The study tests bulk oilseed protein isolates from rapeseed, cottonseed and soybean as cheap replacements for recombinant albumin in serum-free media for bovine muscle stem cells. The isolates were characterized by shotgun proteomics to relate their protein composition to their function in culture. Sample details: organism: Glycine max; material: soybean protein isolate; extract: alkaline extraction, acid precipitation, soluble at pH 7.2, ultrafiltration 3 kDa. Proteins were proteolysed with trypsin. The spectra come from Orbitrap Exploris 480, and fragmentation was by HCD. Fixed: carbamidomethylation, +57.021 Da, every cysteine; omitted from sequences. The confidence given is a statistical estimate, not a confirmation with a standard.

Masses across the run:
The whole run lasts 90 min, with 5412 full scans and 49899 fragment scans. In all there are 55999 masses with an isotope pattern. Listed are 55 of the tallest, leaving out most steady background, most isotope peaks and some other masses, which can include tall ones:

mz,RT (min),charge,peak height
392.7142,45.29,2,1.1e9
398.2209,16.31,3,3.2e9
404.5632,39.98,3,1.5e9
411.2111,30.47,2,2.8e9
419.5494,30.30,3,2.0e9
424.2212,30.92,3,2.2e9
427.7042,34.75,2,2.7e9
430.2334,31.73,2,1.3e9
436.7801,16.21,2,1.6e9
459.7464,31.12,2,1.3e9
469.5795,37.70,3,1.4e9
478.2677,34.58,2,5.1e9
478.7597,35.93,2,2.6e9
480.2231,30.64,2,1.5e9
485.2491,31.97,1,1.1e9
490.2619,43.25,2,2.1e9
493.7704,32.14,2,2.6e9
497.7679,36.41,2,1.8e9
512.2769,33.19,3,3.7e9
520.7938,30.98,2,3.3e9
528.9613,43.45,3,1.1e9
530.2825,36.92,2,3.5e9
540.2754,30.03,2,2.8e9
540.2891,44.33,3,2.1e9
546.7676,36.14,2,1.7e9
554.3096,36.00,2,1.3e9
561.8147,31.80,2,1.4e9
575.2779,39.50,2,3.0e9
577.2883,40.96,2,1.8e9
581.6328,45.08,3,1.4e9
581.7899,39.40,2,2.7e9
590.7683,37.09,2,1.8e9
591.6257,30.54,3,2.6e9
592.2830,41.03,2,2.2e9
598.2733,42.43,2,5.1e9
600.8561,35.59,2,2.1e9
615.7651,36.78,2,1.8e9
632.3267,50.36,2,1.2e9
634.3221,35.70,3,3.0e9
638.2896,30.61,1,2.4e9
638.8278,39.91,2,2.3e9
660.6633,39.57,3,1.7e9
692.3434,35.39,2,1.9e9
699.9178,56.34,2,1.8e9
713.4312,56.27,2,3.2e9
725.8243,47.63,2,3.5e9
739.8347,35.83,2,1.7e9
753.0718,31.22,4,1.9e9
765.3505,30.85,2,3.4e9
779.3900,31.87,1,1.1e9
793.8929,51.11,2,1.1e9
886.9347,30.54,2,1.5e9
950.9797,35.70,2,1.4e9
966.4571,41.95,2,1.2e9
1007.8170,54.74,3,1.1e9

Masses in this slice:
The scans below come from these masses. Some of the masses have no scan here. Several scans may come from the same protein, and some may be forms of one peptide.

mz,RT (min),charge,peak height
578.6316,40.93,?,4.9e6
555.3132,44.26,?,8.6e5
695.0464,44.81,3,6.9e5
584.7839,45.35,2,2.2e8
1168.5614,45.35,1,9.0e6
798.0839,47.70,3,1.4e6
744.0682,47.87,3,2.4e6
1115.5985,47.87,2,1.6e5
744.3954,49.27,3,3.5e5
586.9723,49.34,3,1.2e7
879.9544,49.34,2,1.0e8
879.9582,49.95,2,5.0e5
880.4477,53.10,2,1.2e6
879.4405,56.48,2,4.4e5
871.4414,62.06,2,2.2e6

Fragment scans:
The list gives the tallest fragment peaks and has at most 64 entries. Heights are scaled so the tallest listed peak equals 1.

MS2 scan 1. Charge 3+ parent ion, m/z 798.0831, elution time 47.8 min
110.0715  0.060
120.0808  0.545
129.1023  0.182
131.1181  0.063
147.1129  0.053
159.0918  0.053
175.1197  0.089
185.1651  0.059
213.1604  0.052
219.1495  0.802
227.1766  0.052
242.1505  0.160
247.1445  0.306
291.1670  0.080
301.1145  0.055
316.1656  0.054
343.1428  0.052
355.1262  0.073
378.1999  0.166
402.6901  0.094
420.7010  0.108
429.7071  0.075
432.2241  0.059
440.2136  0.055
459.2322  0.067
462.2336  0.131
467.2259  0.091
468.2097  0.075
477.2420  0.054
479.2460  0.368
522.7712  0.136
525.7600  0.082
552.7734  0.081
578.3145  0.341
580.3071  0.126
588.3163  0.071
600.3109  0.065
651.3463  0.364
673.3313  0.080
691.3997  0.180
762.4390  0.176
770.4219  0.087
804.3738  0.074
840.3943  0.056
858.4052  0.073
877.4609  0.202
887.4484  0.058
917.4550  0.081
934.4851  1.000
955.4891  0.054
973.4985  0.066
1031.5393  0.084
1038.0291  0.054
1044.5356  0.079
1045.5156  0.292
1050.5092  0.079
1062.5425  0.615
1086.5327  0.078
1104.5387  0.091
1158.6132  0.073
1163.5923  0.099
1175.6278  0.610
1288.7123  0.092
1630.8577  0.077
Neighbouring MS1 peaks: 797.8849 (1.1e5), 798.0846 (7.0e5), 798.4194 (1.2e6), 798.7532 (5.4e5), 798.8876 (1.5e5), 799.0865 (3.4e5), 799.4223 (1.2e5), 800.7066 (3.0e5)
ID: FVPK(hex)QPNMILQGDAIVTSSGK
P(correct): 90%
Protein: Lectin (LE1, P05046)
What each peak is: 120.0808 is immonium F; 129.1023 is y1-H2O; 147.1129 is y1; 185.1651 is internal-IV-CO; 213.1604 is internal-IV; 219.1495 is a2; 227.1766 is internal-IL; 242.1505 is internal-LQ; 247.1445 is b2; 291.1670 is y3; 301.1145 is internal-QGD; 343.1428 is internal-PNM; 378.1999 is y4; 459.2322 is y10-NH3 2+; 479.2460 is y5; 522.7712 is y11-H2O 2+; 552.7734 is b8 2+; 578.3145 is y6; 588.3163 is y12 2+; 600.3109 is b9-H2O 2+; 691.3997 is y7; 762.4390 is y8; 858.4052 is internal-PK(hex)QPNM; 877.4609 is y9; 917.4550 is y10-NH3; 934.4851 is y10; 955.4891 is b7-H2O; 973.4985 is b7; 1044.5356 is y11-H2O; 1045.5156 is y11-NH3; 1062.5425 is y11; 1086.5327 is b8-H2O; 1104.5387 is b8; 1175.6278 is y12; 1288.7123 is y13; 1630.8577 is y16

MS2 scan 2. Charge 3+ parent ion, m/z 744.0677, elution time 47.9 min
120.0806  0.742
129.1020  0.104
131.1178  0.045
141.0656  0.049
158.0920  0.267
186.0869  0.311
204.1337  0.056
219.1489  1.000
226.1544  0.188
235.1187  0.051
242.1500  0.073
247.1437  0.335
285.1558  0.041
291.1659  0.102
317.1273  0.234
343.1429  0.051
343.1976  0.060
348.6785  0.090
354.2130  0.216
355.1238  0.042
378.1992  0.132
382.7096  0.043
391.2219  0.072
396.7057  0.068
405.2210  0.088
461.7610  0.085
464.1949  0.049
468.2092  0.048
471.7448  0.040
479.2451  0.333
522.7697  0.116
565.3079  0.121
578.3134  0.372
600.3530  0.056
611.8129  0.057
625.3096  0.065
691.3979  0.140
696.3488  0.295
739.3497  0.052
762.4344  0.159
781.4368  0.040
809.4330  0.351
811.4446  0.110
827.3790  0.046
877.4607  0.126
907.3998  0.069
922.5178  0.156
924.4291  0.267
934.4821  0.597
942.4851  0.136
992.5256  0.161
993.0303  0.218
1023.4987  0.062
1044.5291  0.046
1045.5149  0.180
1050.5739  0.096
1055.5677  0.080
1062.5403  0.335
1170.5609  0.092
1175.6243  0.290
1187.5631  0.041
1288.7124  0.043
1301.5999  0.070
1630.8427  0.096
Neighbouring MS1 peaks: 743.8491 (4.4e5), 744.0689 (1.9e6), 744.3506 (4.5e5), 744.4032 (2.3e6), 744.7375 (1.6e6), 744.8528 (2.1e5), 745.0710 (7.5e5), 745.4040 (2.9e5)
Against scan 1, this peptide measures about 162.05 Da lighter. Recurring here: scan 1's y7, y8, y9, y10, y11, y12, y13 and y16. Shifted by that mass, divided by the ion's charge: that scan's b7 to 811.4446, b8 to 942.4851, b8 2+ to 471.7448.
ID: FVPKQPNMILQGDAIVTSSGK
P(correct): 99%
Protein: Lectin (LE1, P05046)
What each peak is: 120.0806 is immonium F; 129.1020 is y1-H2O; 158.0920 is internal-QG-CO; 186.0869 is internal-QG; 204.1337 is y2; 219.1489 is a2; 226.1544 is internal-PK; 242.1500 is internal-LQ; 247.1437 is b2; 291.1659 is y3; 343.1429 is internal-PNM; 354.2130 is internal-PKQ; 378.1992 is y4; 471.7448 is b8 2+; 479.2451 is y5; 522.7697 is y11-H2O 2+; 565.3079 is internal-PKQPN; 578.3134 is y6; 600.3530 is b5; 691.3979 is y7; 696.3488 is internal-PKQPNM; 762.4344 is y8; 811.4446 is b7; 877.4607 is y9; 934.4821 is y10; 942.4851 is b8; 992.5256 is y19 2+; 993.0303 is y19 2+ M+1; 1044.5291 is y11-H2O; 1045.5149 is y11-NH3; 1055.5677 is b9; 1062.5403 is y11; 1175.6243 is y12; 1288.7124 is y13; 1630.8427 is y16

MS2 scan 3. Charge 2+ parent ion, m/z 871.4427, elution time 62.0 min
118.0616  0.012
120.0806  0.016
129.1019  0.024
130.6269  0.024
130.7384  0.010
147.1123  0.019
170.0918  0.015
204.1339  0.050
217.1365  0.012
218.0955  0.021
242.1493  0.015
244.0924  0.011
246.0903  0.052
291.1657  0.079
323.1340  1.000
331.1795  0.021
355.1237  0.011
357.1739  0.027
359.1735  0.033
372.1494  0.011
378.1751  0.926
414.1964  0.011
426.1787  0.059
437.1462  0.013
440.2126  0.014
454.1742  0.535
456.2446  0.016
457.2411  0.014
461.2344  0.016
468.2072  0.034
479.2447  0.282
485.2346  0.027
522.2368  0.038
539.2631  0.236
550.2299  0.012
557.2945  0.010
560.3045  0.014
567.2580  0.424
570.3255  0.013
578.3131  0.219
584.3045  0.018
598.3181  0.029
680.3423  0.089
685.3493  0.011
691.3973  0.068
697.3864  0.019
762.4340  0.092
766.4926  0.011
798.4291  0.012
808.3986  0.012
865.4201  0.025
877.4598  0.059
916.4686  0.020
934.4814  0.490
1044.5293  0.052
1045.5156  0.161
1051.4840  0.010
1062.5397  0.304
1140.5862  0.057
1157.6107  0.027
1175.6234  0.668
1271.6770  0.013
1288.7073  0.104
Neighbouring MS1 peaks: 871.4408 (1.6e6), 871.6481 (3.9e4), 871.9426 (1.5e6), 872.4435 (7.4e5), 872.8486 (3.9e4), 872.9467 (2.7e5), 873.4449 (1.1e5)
Against scan 2, this peptide measures about 488.31 Da lighter. Recurring here: scan 2's y6, y7, y8, y9, y10, y11, y12 and y13. Moved by the same mass: that scan's b7 to 323.1340 (b3 here), b8 to 454.1742 (b4 here), b9 to 567.2580 (b5 here).
ID: (pyro)-QPNMILQGDAIVTSSGK
P(correct): 99%
Protein: Lectin (LE1, P05046)
What each peak is: 129.1019 is y1-H2O; 147.1123 is y1; 204.1339 is y2; 218.0955 is internal-NM-CO; 242.1493 is internal-LQ; 244.0924 is internal-GDA; 246.0903 is internal-NM; 291.1657 is y3; 323.1340 is b3; 357.1739 is internal-GDAI; 359.1735 is internal-NMI; 372.1494 is internal-QGDA; 414.1964 is internal-LQGD; 426.1787 is a4; 437.1462 is b4-NH3; 454.1742 is b4; 461.2344 is y5-H2O; 479.2447 is y5; 539.2631 is a5; 550.2299 is b5-NH3; 560.3045 is y6-H2O; 567.2580 is b5; 578.3131 is y6; 680.3423 is b6; 691.3973 is y7; 762.4340 is y8; 808.3986 is b7; 865.4201 is b8; 877.4598 is y9; 916.4686 is y10-H2O; 934.4814 is y10; 1044.5293 is y11-H2O; 1045.5156 is y11-NH3; 1051.4840 is b10; 1062.5397 is y11; 1157.6107 is y12-H2O; 1175.6234 is y12; 1271.6770 is y13-NH3; 1288.7073 is y13

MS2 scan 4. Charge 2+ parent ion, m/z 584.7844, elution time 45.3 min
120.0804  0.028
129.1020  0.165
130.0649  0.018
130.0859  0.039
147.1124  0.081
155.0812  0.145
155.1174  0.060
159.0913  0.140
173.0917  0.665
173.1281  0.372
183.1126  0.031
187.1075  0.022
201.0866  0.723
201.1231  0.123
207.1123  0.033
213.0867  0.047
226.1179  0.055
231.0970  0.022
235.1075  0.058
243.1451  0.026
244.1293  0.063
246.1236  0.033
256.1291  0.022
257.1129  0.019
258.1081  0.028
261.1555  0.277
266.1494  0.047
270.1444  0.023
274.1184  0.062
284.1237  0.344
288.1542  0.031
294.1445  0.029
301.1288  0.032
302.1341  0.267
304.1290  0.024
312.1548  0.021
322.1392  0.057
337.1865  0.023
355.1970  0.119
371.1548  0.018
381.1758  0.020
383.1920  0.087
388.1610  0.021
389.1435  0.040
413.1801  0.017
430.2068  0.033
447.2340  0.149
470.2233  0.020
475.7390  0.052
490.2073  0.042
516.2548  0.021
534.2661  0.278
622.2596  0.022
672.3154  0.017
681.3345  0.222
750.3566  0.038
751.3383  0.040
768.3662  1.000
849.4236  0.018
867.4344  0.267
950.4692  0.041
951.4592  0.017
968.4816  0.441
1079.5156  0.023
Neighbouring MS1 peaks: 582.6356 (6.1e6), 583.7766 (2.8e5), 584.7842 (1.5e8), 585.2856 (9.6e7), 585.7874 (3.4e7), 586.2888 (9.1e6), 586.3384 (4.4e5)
ID: AETVSFSWNK
P(correct): 99%
Protein: Lectin (LE1, P05046)
What each peak is: 120.0804 is immonium F; 129.1020 is y1-H2O; 130.0859 is y1-NH3; 147.1124 is y1; 159.0913 is immonium W; 173.0917 is a2; 173.1281 is internal-TV-CO; 183.1126 is internal-TV-H2O; 187.1075 is internal-VS; 201.0866 is b2; 201.1231 is internal-TV; 207.1123 is internal-SF-CO; 213.0867 is internal-ET-H2O; 231.0970 is internal-ET; 235.1075 is internal-SF; 243.1451 is y2-H2O; 244.1293 is y2-NH3; 246.1236 is internal-SW-CO; 261.1555 is y2; 270.1444 is internal-TVS-H2O; 274.1184 is internal-SW; 284.1237 is b3-H2O; 288.1542 is internal-TVS; 301.1288 is internal-WN; 302.1341 is b3; 304.1290 is internal-SFS-H2O; 322.1392 is internal-SFS; 383.1920 is b4-H2O; 388.1610 is internal-SWN; 430.2068 is y3-NH3; 447.2340 is y3; 470.2233 is b5-H2O; 475.7390 is y8-H2O 2+; 516.2548 is y4-H2O; 534.2661 is y4; 681.3345 is y5; 750.3566 is y6-H2O; 751.3383 is y6-NH3; 768.3662 is y6; 849.4236 is y7-H2O; 867.4344 is y7; 950.4692 is y8-H2O; 951.4592 is y8-NH3; 968.4816 is y8; 1079.5156 is y9-H2O

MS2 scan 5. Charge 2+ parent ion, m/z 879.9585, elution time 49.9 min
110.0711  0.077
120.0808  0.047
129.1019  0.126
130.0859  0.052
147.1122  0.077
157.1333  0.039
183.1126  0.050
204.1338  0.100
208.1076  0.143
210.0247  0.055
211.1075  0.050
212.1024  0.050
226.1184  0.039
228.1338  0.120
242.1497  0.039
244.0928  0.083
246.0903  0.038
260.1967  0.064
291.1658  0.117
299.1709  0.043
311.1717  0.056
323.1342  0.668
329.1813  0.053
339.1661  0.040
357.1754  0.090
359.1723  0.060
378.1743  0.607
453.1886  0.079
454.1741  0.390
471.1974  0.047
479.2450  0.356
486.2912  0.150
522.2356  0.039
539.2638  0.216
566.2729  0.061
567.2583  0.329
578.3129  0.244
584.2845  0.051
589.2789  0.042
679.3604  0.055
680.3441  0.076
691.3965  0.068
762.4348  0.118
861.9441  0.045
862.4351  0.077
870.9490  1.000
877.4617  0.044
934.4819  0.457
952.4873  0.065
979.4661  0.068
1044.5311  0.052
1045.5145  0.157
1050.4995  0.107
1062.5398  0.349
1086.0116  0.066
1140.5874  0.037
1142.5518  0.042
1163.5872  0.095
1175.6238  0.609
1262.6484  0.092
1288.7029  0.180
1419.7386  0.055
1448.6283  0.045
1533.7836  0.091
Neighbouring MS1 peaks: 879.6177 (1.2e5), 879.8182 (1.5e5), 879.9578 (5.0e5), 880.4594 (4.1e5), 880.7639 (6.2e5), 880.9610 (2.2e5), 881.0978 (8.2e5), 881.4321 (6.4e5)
Compared with scan 3, this peptide measures about 17.03 Da heavier. The peaks in common include that scan's y6, y7, y8, y9, y10, y11, y12 and y13. Shifted by that mass: scan 3's b4 to 471.1974, b5 to 584.2845.
ID: QPNMILQGDAIVTSSGK
P(correct): 99%
Protein: Lectin (LE1, P05046)
What each peak is: 129.1019 is y1-H2O; 130.0859 is y1-NH3; 147.1122 is y1; 204.1338 is y2; 208.1076 is b2-H2O; 212.1024 is internal-PN; 226.1184 is b2; 242.1497 is internal-LQ; 244.0928 is internal-GDA; 246.0903 is internal-NM; 291.1658 is y3; 299.1709 is internal-LQG; 323.1342 is b3-NH3; 357.1754 is internal-GDAI; 359.1723 is internal-NMI; 453.1886 is b4-H2O; 454.1741 is b4-NH3; 471.1974 is b4; 479.2450 is y5; 566.2729 is b5-H2O; 567.2583 is b5-NH3; 578.3129 is y6; 584.2845 is b5; 679.3604 is b6-H2O; 680.3441 is b6-NH3; 691.3965 is y7; 762.4348 is y8; 870.9490 is precursor-H2O 2+; 877.4617 is y9; 934.4819 is y10; 979.4661 is b9-H2O; 1044.5311 is y11-H2O; 1045.5145 is y11-NH3; 1050.4995 is b10-H2O; 1062.5398 is y11; 1163.5872 is b11-H2O; 1175.6238 is y12; 1262.6484 is b12-H2O; 1288.7029 is y13; 1419.7386 is y14; 1533.7836 is y15

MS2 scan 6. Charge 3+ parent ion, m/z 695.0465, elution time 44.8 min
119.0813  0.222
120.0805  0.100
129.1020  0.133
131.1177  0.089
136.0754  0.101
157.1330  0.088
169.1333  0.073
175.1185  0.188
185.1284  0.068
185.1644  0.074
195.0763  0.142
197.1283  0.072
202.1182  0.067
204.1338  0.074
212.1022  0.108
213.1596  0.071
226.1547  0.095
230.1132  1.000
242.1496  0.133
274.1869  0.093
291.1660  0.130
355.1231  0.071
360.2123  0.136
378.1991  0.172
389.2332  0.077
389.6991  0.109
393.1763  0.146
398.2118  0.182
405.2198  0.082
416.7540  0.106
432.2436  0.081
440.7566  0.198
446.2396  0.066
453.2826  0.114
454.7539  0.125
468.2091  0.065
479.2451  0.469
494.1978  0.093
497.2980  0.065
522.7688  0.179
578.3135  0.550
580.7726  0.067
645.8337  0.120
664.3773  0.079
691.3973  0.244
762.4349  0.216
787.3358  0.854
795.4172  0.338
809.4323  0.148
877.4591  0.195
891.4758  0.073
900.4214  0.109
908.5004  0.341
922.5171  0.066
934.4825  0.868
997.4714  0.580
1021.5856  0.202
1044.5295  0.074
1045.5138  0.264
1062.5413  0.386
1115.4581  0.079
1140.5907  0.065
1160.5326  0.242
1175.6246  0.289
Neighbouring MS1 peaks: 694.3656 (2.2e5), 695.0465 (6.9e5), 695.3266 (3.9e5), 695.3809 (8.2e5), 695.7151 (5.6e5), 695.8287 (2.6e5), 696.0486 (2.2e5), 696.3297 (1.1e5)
Relative to scan 2, the neutral mass is about 147.06 Da lighter. Shared peaks include scan 2's y5, y6, y7, y8, y9, y10, y11 and y12. Moved by the same mass, divided by the ion's charge: that scan's b5 to 453.2826 (b4 here), b7 to 664.3773 (b6 here), b8 to 795.4172 (b7 here), b8 2+ to 398.2118 (b7 2+ here), b9 to 908.5004 (b8 here).
ID: VPKQPNMILQGDAIVTSSGK
P(correct): 99%
Protein: Lectin (LE1, P05046)
What each peak is: 129.1020 is y1-H2O; 157.1330 is internal-AI-CO; 169.1333 is a2; 185.1284 is internal-AI; 185.1644 is internal-IV-CO; 197.1283 is b2; 204.1338 is y2; 212.1022 is internal-PN; 213.1596 is internal-IV; 226.1547 is internal-PK; 242.1496 is internal-LQ; 291.1660 is y3; 378.1991 is y4; 389.6991 is b7-NH3 2+; 398.2118 is b7 2+; 446.2396 is b8-NH3 2+; 453.2826 is b4; 454.7539 is b8 2+; 479.2451 is y5; 522.7688 is y11-H2O 2+; 578.3135 is y6; 664.3773 is b6; 691.3973 is y7; 762.4349 is y8; 795.4172 is b7; 877.4591 is y9; 891.4758 is b8-NH3; 908.5004 is b8; 934.4825 is y10; 1021.5856 is b9; 1044.5295 is y11-H2O; 1045.5138 is y11-NH3; 1062.5413 is y11; 1175.6246 is y12

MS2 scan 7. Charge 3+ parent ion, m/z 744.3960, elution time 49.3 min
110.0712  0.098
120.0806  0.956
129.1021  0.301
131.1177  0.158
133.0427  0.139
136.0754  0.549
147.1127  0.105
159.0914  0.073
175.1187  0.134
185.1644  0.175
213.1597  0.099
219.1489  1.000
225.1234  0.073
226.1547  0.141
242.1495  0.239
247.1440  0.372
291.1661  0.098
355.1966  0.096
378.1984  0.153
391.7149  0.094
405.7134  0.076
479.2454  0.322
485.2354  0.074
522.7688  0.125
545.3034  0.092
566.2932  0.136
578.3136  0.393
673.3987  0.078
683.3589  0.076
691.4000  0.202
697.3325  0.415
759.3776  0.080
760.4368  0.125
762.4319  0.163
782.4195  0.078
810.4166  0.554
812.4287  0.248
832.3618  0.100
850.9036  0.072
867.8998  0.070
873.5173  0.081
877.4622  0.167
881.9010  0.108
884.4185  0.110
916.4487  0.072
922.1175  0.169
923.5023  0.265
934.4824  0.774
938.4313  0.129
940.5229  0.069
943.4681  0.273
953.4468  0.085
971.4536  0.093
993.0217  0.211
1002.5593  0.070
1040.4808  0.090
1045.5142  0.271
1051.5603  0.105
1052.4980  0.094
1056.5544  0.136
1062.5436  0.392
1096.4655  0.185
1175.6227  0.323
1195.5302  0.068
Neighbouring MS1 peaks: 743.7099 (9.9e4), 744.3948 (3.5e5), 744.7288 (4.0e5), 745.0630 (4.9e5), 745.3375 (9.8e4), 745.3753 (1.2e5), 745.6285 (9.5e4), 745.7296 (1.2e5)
Against scan 2, the neutral mass is about 0.98 Da heavier. The peaks in common include that scan's y5, y6, y7, y8, y9, y10, y11 and y12. Moved by the same mass, divided by the ion's charge: that scan's b7 to 812.4287, b8 to 943.4681, b9 to 1056.5544, y19 2+ to 993.0217.
ID: FVPKQPN(deam)MILQGDAIVTSSGK
P(correct): 80%
Other contenders: FVPKQ(deam)PNMILQGDAIVTSSGK (confidence 20%)
Protein: Lectin (LE1, P05046)
What each peak is (best match): 120.0806 is immonium F; 129.1021 is y1-H2O; 147.1127 is y1; 185.1644 is internal-IV-CO; 213.1597 is internal-IV; 219.1489 is a2; 226.1547 is internal-PK; 242.1495 is internal-LQ; 247.1440 is b2; 291.1661 is y3; 378.1984 is y4; 479.2454 is y5; 522.7688 is y11-H2O 2+; 566.2932 is internal-PKQPN(deam); 578.3136 is y6; 691.4000 is y7; 697.3325 is internal-PKQPN(deam)M; 759.3776 is y15-NH3 2+; 762.4319 is y8; 812.4287 is b7; 877.4622 is y9; 934.4824 is y10; 943.4681 is b8; 993.0217 is y19 2+; 1045.5142 is y11-NH3; 1056.5544 is b9; 1062.5436 is y11; 1175.6227 is y12

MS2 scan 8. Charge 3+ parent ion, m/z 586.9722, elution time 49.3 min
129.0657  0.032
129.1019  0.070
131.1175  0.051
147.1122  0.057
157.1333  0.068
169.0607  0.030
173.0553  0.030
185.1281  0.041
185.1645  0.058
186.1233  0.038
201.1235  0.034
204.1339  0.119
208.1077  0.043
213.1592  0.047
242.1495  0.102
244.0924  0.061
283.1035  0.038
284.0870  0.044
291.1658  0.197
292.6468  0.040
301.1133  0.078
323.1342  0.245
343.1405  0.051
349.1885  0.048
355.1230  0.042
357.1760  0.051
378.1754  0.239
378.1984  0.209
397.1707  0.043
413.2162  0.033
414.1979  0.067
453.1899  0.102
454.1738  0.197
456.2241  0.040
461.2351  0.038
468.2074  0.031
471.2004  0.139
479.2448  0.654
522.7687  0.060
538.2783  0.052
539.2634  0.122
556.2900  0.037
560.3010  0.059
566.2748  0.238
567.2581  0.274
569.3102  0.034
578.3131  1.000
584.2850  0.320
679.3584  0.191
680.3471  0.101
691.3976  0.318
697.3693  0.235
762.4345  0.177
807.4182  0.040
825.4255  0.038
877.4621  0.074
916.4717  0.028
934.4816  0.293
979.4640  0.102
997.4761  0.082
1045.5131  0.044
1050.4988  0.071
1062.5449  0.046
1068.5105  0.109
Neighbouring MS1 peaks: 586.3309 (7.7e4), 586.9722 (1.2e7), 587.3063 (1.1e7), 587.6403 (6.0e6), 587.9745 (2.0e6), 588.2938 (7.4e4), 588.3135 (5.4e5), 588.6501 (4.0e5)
Same neutral mass as scan 5, at another charge. Recurring here: scan 5's y3, y5, y6, y7, y8, y9, y10 and y11.
ID: QPNMILQGDAIVTSSGK
P(correct): 99%
Protein: Lectin (LE1, P05046)
What each peak is: 129.1019 is y1-H2O; 147.1122 is y1; 157.1333 is internal-AI-CO; 173.0553 is internal-GD; 185.1281 is internal-AI; 185.1645 is internal-IV-CO; 186.1233 is y2-H2O; 201.1235 is internal-VT; 204.1339 is y2; 208.1077 is b2-H2O; 213.1592 is internal-IV; 242.1495 is internal-LQ; 244.0924 is internal-GDA; 291.1658 is y3; 301.1133 is internal-QGD; 323.1342 is b3-NH3; 343.1405 is internal-PNM; 357.1760 is internal-GDAI; 378.1984 is y4; 414.1979 is internal-LQGD; 453.1899 is b4-H2O; 454.1738 is b4-NH3; 456.2241 is internal-PNMI; 461.2351 is y5-H2O; 471.2004 is b4; 479.2448 is y5; 522.7687 is y11-H2O 2+; 556.2900 is a5; 560.3010 is y6-H2O; 566.2748 is b5-H2O; 567.2581 is b5-NH3; 569.3102 is internal-PNMIL; 578.3131 is y6; 584.2850 is b5; 679.3584 is b6-H2O; 680.3471 is b6-NH3; 691.3976 is y7; 697.3693 is b6; 762.4345 is y8; 807.4182 is b7-H2O; 825.4255 is b7; 877.4621 is y9; 916.4717 is y10-H2O; 934.4816 is y10; 979.4640 is b9-H2O; 997.4761 is b9; 1045.5131 is y11-NH3; 1050.4988 is b10-H2O; 1062.5449 is y11; 1068.5105 is b10

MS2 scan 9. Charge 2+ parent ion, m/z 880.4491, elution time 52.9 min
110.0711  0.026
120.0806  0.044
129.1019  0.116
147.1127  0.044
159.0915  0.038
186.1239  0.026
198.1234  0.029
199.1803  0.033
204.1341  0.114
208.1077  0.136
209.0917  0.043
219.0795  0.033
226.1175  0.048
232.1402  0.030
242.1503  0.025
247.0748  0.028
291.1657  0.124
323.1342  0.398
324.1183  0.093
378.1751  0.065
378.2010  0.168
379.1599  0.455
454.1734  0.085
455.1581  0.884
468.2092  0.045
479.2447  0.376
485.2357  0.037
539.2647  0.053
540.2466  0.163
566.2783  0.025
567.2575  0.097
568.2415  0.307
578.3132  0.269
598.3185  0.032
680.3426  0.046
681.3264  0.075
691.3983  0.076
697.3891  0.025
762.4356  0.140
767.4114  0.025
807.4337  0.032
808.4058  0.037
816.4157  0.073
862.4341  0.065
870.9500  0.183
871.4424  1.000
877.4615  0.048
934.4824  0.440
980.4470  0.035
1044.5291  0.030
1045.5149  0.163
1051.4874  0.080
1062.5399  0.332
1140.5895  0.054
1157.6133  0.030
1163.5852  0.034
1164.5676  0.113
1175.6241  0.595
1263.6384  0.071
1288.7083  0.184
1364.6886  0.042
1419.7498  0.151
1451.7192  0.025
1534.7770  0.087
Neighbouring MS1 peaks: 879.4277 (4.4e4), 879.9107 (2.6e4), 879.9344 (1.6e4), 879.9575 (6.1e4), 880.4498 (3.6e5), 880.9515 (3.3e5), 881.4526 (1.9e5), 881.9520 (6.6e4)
Compared with scan 5, the neutral mass is about 0.98 Da heavier. The peaks in common include scan 5's y7, y8, y9, y10, y11, y12, y13 and y14. Moved by the same mass: scan 5's y15 to 1534.7770.
ID: QPN(deam)MILQGDAIVTSSGK
P(correct): 99%
Protein: Lectin (LE1, P05046)
What each peak is: 129.1019 is y1-H2O; 147.1127 is y1; 186.1239 is y2-H2O; 198.1234 is a2; 204.1341 is y2; 208.1077 is b2-H2O; 209.0917 is b2-NH3; 219.0795 is internal-N(deam)M-CO; 226.1175 is b2; 242.1503 is internal-LQ; 247.0748 is internal-N(deam)M; 291.1657 is y3; 323.1342 is b3-H2O; 324.1183 is b3-NH3; 378.2010 is y4; 454.1734 is b4-H2O; 455.1581 is b4-NH3; 479.2447 is y5; 567.2575 is b5-H2O; 568.2415 is b5-NH3; 578.3132 is y6; 680.3426 is b6-H2O; 681.3264 is b6-NH3; 691.3983 is y7; 762.4356 is y8; 808.4058 is b7-H2O; 816.4157 is y16 2+; 871.4424 is precursor-H2O 2+; 877.4615 is y9; 934.4824 is y10; 980.4470 is b9-H2O; 1044.5291 is y11-H2O; 1045.5149 is y11-NH3; 1051.4874 is b10-H2O; 1062.5399 is y11; 1157.6133 is y12-H2O; 1164.5676 is b11-H2O; 1175.6241 is y12; 1263.6384 is b12-H2O; 1288.7083 is y13; 1364.6886 is b13-H2O; 1419.7498 is y14; 1451.7192 is b14-H2O; 1534.7770 is y15

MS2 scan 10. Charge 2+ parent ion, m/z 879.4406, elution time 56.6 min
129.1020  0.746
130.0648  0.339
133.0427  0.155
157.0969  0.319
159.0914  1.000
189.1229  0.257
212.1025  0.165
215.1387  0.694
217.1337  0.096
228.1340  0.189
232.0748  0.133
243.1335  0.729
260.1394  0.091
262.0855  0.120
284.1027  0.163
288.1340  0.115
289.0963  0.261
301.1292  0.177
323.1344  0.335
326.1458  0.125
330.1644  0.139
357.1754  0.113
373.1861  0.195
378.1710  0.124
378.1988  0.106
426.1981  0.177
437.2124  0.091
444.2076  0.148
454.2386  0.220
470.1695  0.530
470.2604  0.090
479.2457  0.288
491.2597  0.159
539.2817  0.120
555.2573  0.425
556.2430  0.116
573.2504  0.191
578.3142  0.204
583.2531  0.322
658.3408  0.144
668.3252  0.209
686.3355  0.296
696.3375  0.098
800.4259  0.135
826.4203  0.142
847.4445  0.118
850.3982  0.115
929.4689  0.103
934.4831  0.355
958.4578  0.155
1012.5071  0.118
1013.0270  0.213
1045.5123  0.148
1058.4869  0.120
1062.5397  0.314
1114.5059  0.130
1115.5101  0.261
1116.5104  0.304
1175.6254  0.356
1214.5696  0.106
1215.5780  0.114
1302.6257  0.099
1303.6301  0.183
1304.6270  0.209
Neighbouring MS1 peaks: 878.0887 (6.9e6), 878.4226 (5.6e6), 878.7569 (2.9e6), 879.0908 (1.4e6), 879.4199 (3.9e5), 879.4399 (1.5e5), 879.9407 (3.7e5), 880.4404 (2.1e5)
Against scan 3, this peptide measures about 16.00 Da heavier. Recurring here: that scan's b3, y5, y6, y10, y11 and y12. Moved by the same mass: that scan's b4 to 470.1695, b5 to 583.2531, b6 to 696.3375.
ID: (pyro)-QPNM(ox)ILQGDAIVTSSGK
P(correct): 99%
Protein: Lectin (LE1, P05046)
What each peak is: 129.1020 is y1-H2O; 323.1344 is b3; 357.1754 is internal-GDAI; 378.1988 is y4; 470.1695 is b4; 479.2457 is y5; 555.2573 is a5; 578.3142 is y6; 583.2531 is b5; 696.3375 is b6; 847.4445 is precursor-CH4SO 2+; 934.4831 is y10; 1045.5123 is y11-NH3; 1062.5397 is y11; 1175.6254 is y12

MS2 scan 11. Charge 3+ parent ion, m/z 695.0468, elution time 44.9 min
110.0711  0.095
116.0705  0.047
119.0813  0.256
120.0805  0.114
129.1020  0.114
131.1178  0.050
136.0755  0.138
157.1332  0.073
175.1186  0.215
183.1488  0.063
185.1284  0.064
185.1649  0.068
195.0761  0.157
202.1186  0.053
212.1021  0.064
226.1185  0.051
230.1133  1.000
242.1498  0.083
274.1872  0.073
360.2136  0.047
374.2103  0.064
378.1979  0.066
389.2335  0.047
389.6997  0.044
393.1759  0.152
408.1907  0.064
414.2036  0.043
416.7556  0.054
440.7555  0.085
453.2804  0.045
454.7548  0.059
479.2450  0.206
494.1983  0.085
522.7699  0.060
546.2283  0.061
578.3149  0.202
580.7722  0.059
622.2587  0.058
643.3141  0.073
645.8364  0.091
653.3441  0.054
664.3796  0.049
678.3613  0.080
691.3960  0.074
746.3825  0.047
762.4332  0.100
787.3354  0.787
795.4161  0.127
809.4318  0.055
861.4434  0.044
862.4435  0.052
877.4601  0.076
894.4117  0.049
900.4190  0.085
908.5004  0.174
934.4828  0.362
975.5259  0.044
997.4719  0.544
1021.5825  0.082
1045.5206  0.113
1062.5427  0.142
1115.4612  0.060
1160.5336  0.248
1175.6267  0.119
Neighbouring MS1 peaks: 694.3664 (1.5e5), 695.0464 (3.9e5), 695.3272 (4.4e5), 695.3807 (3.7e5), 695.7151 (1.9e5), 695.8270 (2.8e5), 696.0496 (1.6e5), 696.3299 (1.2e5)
The same precursor as scan 6 and at about the same time. Recurring here: that scan's y5, y6, y7, y8, y9, y10, y11 and y12.
ID: VPKQPNMILQGDAIVTSSGK
P(correct): 99%
Protein: Lectin (LE1, P05046)
What each peak is: 129.1020 is y1-H2O; 378.1979 is y4; 389.6997 is b7-NH3 2+; 453.2804 is b4; 454.7548 is b8 2+; 479.2450 is y5; 522.7699 is y11-H2O 2+; 578.3149 is y6; 664.3796 is b6; 691.3960 is y7; 762.4332 is y8; 795.4161 is b7; 877.4601 is y9; 908.5004 is b8; 934.4828 is y10; 1021.5825 is b9; 1045.5206 is y11-NH3; 1062.5427 is y11; 1175.6267 is y12

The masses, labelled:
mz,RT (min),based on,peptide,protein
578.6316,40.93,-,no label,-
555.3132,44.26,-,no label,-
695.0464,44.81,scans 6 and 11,VPKQPNMILQGDAIVTSSGK,LE1
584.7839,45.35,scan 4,AETVSFSWNK,LE1
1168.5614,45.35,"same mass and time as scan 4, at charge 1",AETVSFSWNK,LE1
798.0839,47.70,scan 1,FVPK(hex)QPNMILQGDAIVTSSGK,LE1
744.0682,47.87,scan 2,FVPKQPNMILQGDAIVTSSGK,LE1
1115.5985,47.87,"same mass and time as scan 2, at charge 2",FVPKQPNMILQGDAIVTSSGK,LE1
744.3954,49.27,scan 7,FVPKQPN(deam)MILQGDAIVTSSGK (site uncertain),LE1
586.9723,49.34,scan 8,QPNMILQGDAIVTSSGK,LE1
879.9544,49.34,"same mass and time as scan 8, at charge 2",QPNMILQGDAIVTSSGK,LE1
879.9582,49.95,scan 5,QPNMILQGDAIVTSSGK,LE1
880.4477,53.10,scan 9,QPN(deam)MILQGDAIVTSSGK,LE1
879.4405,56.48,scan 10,(pyro)-QPNM(ox)ILQGDAIVTSSGK,LE1
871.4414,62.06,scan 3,(pyro)-QPNMILQGDAIVTSSGK,LE1

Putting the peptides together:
- Scans 1, 2, 3, 4, 5, 6, 7, 8, 9, 10 and 11: 4 peptides of Lectin (LE1, P05046). These scans cover residues 33-63 of its 285 residues.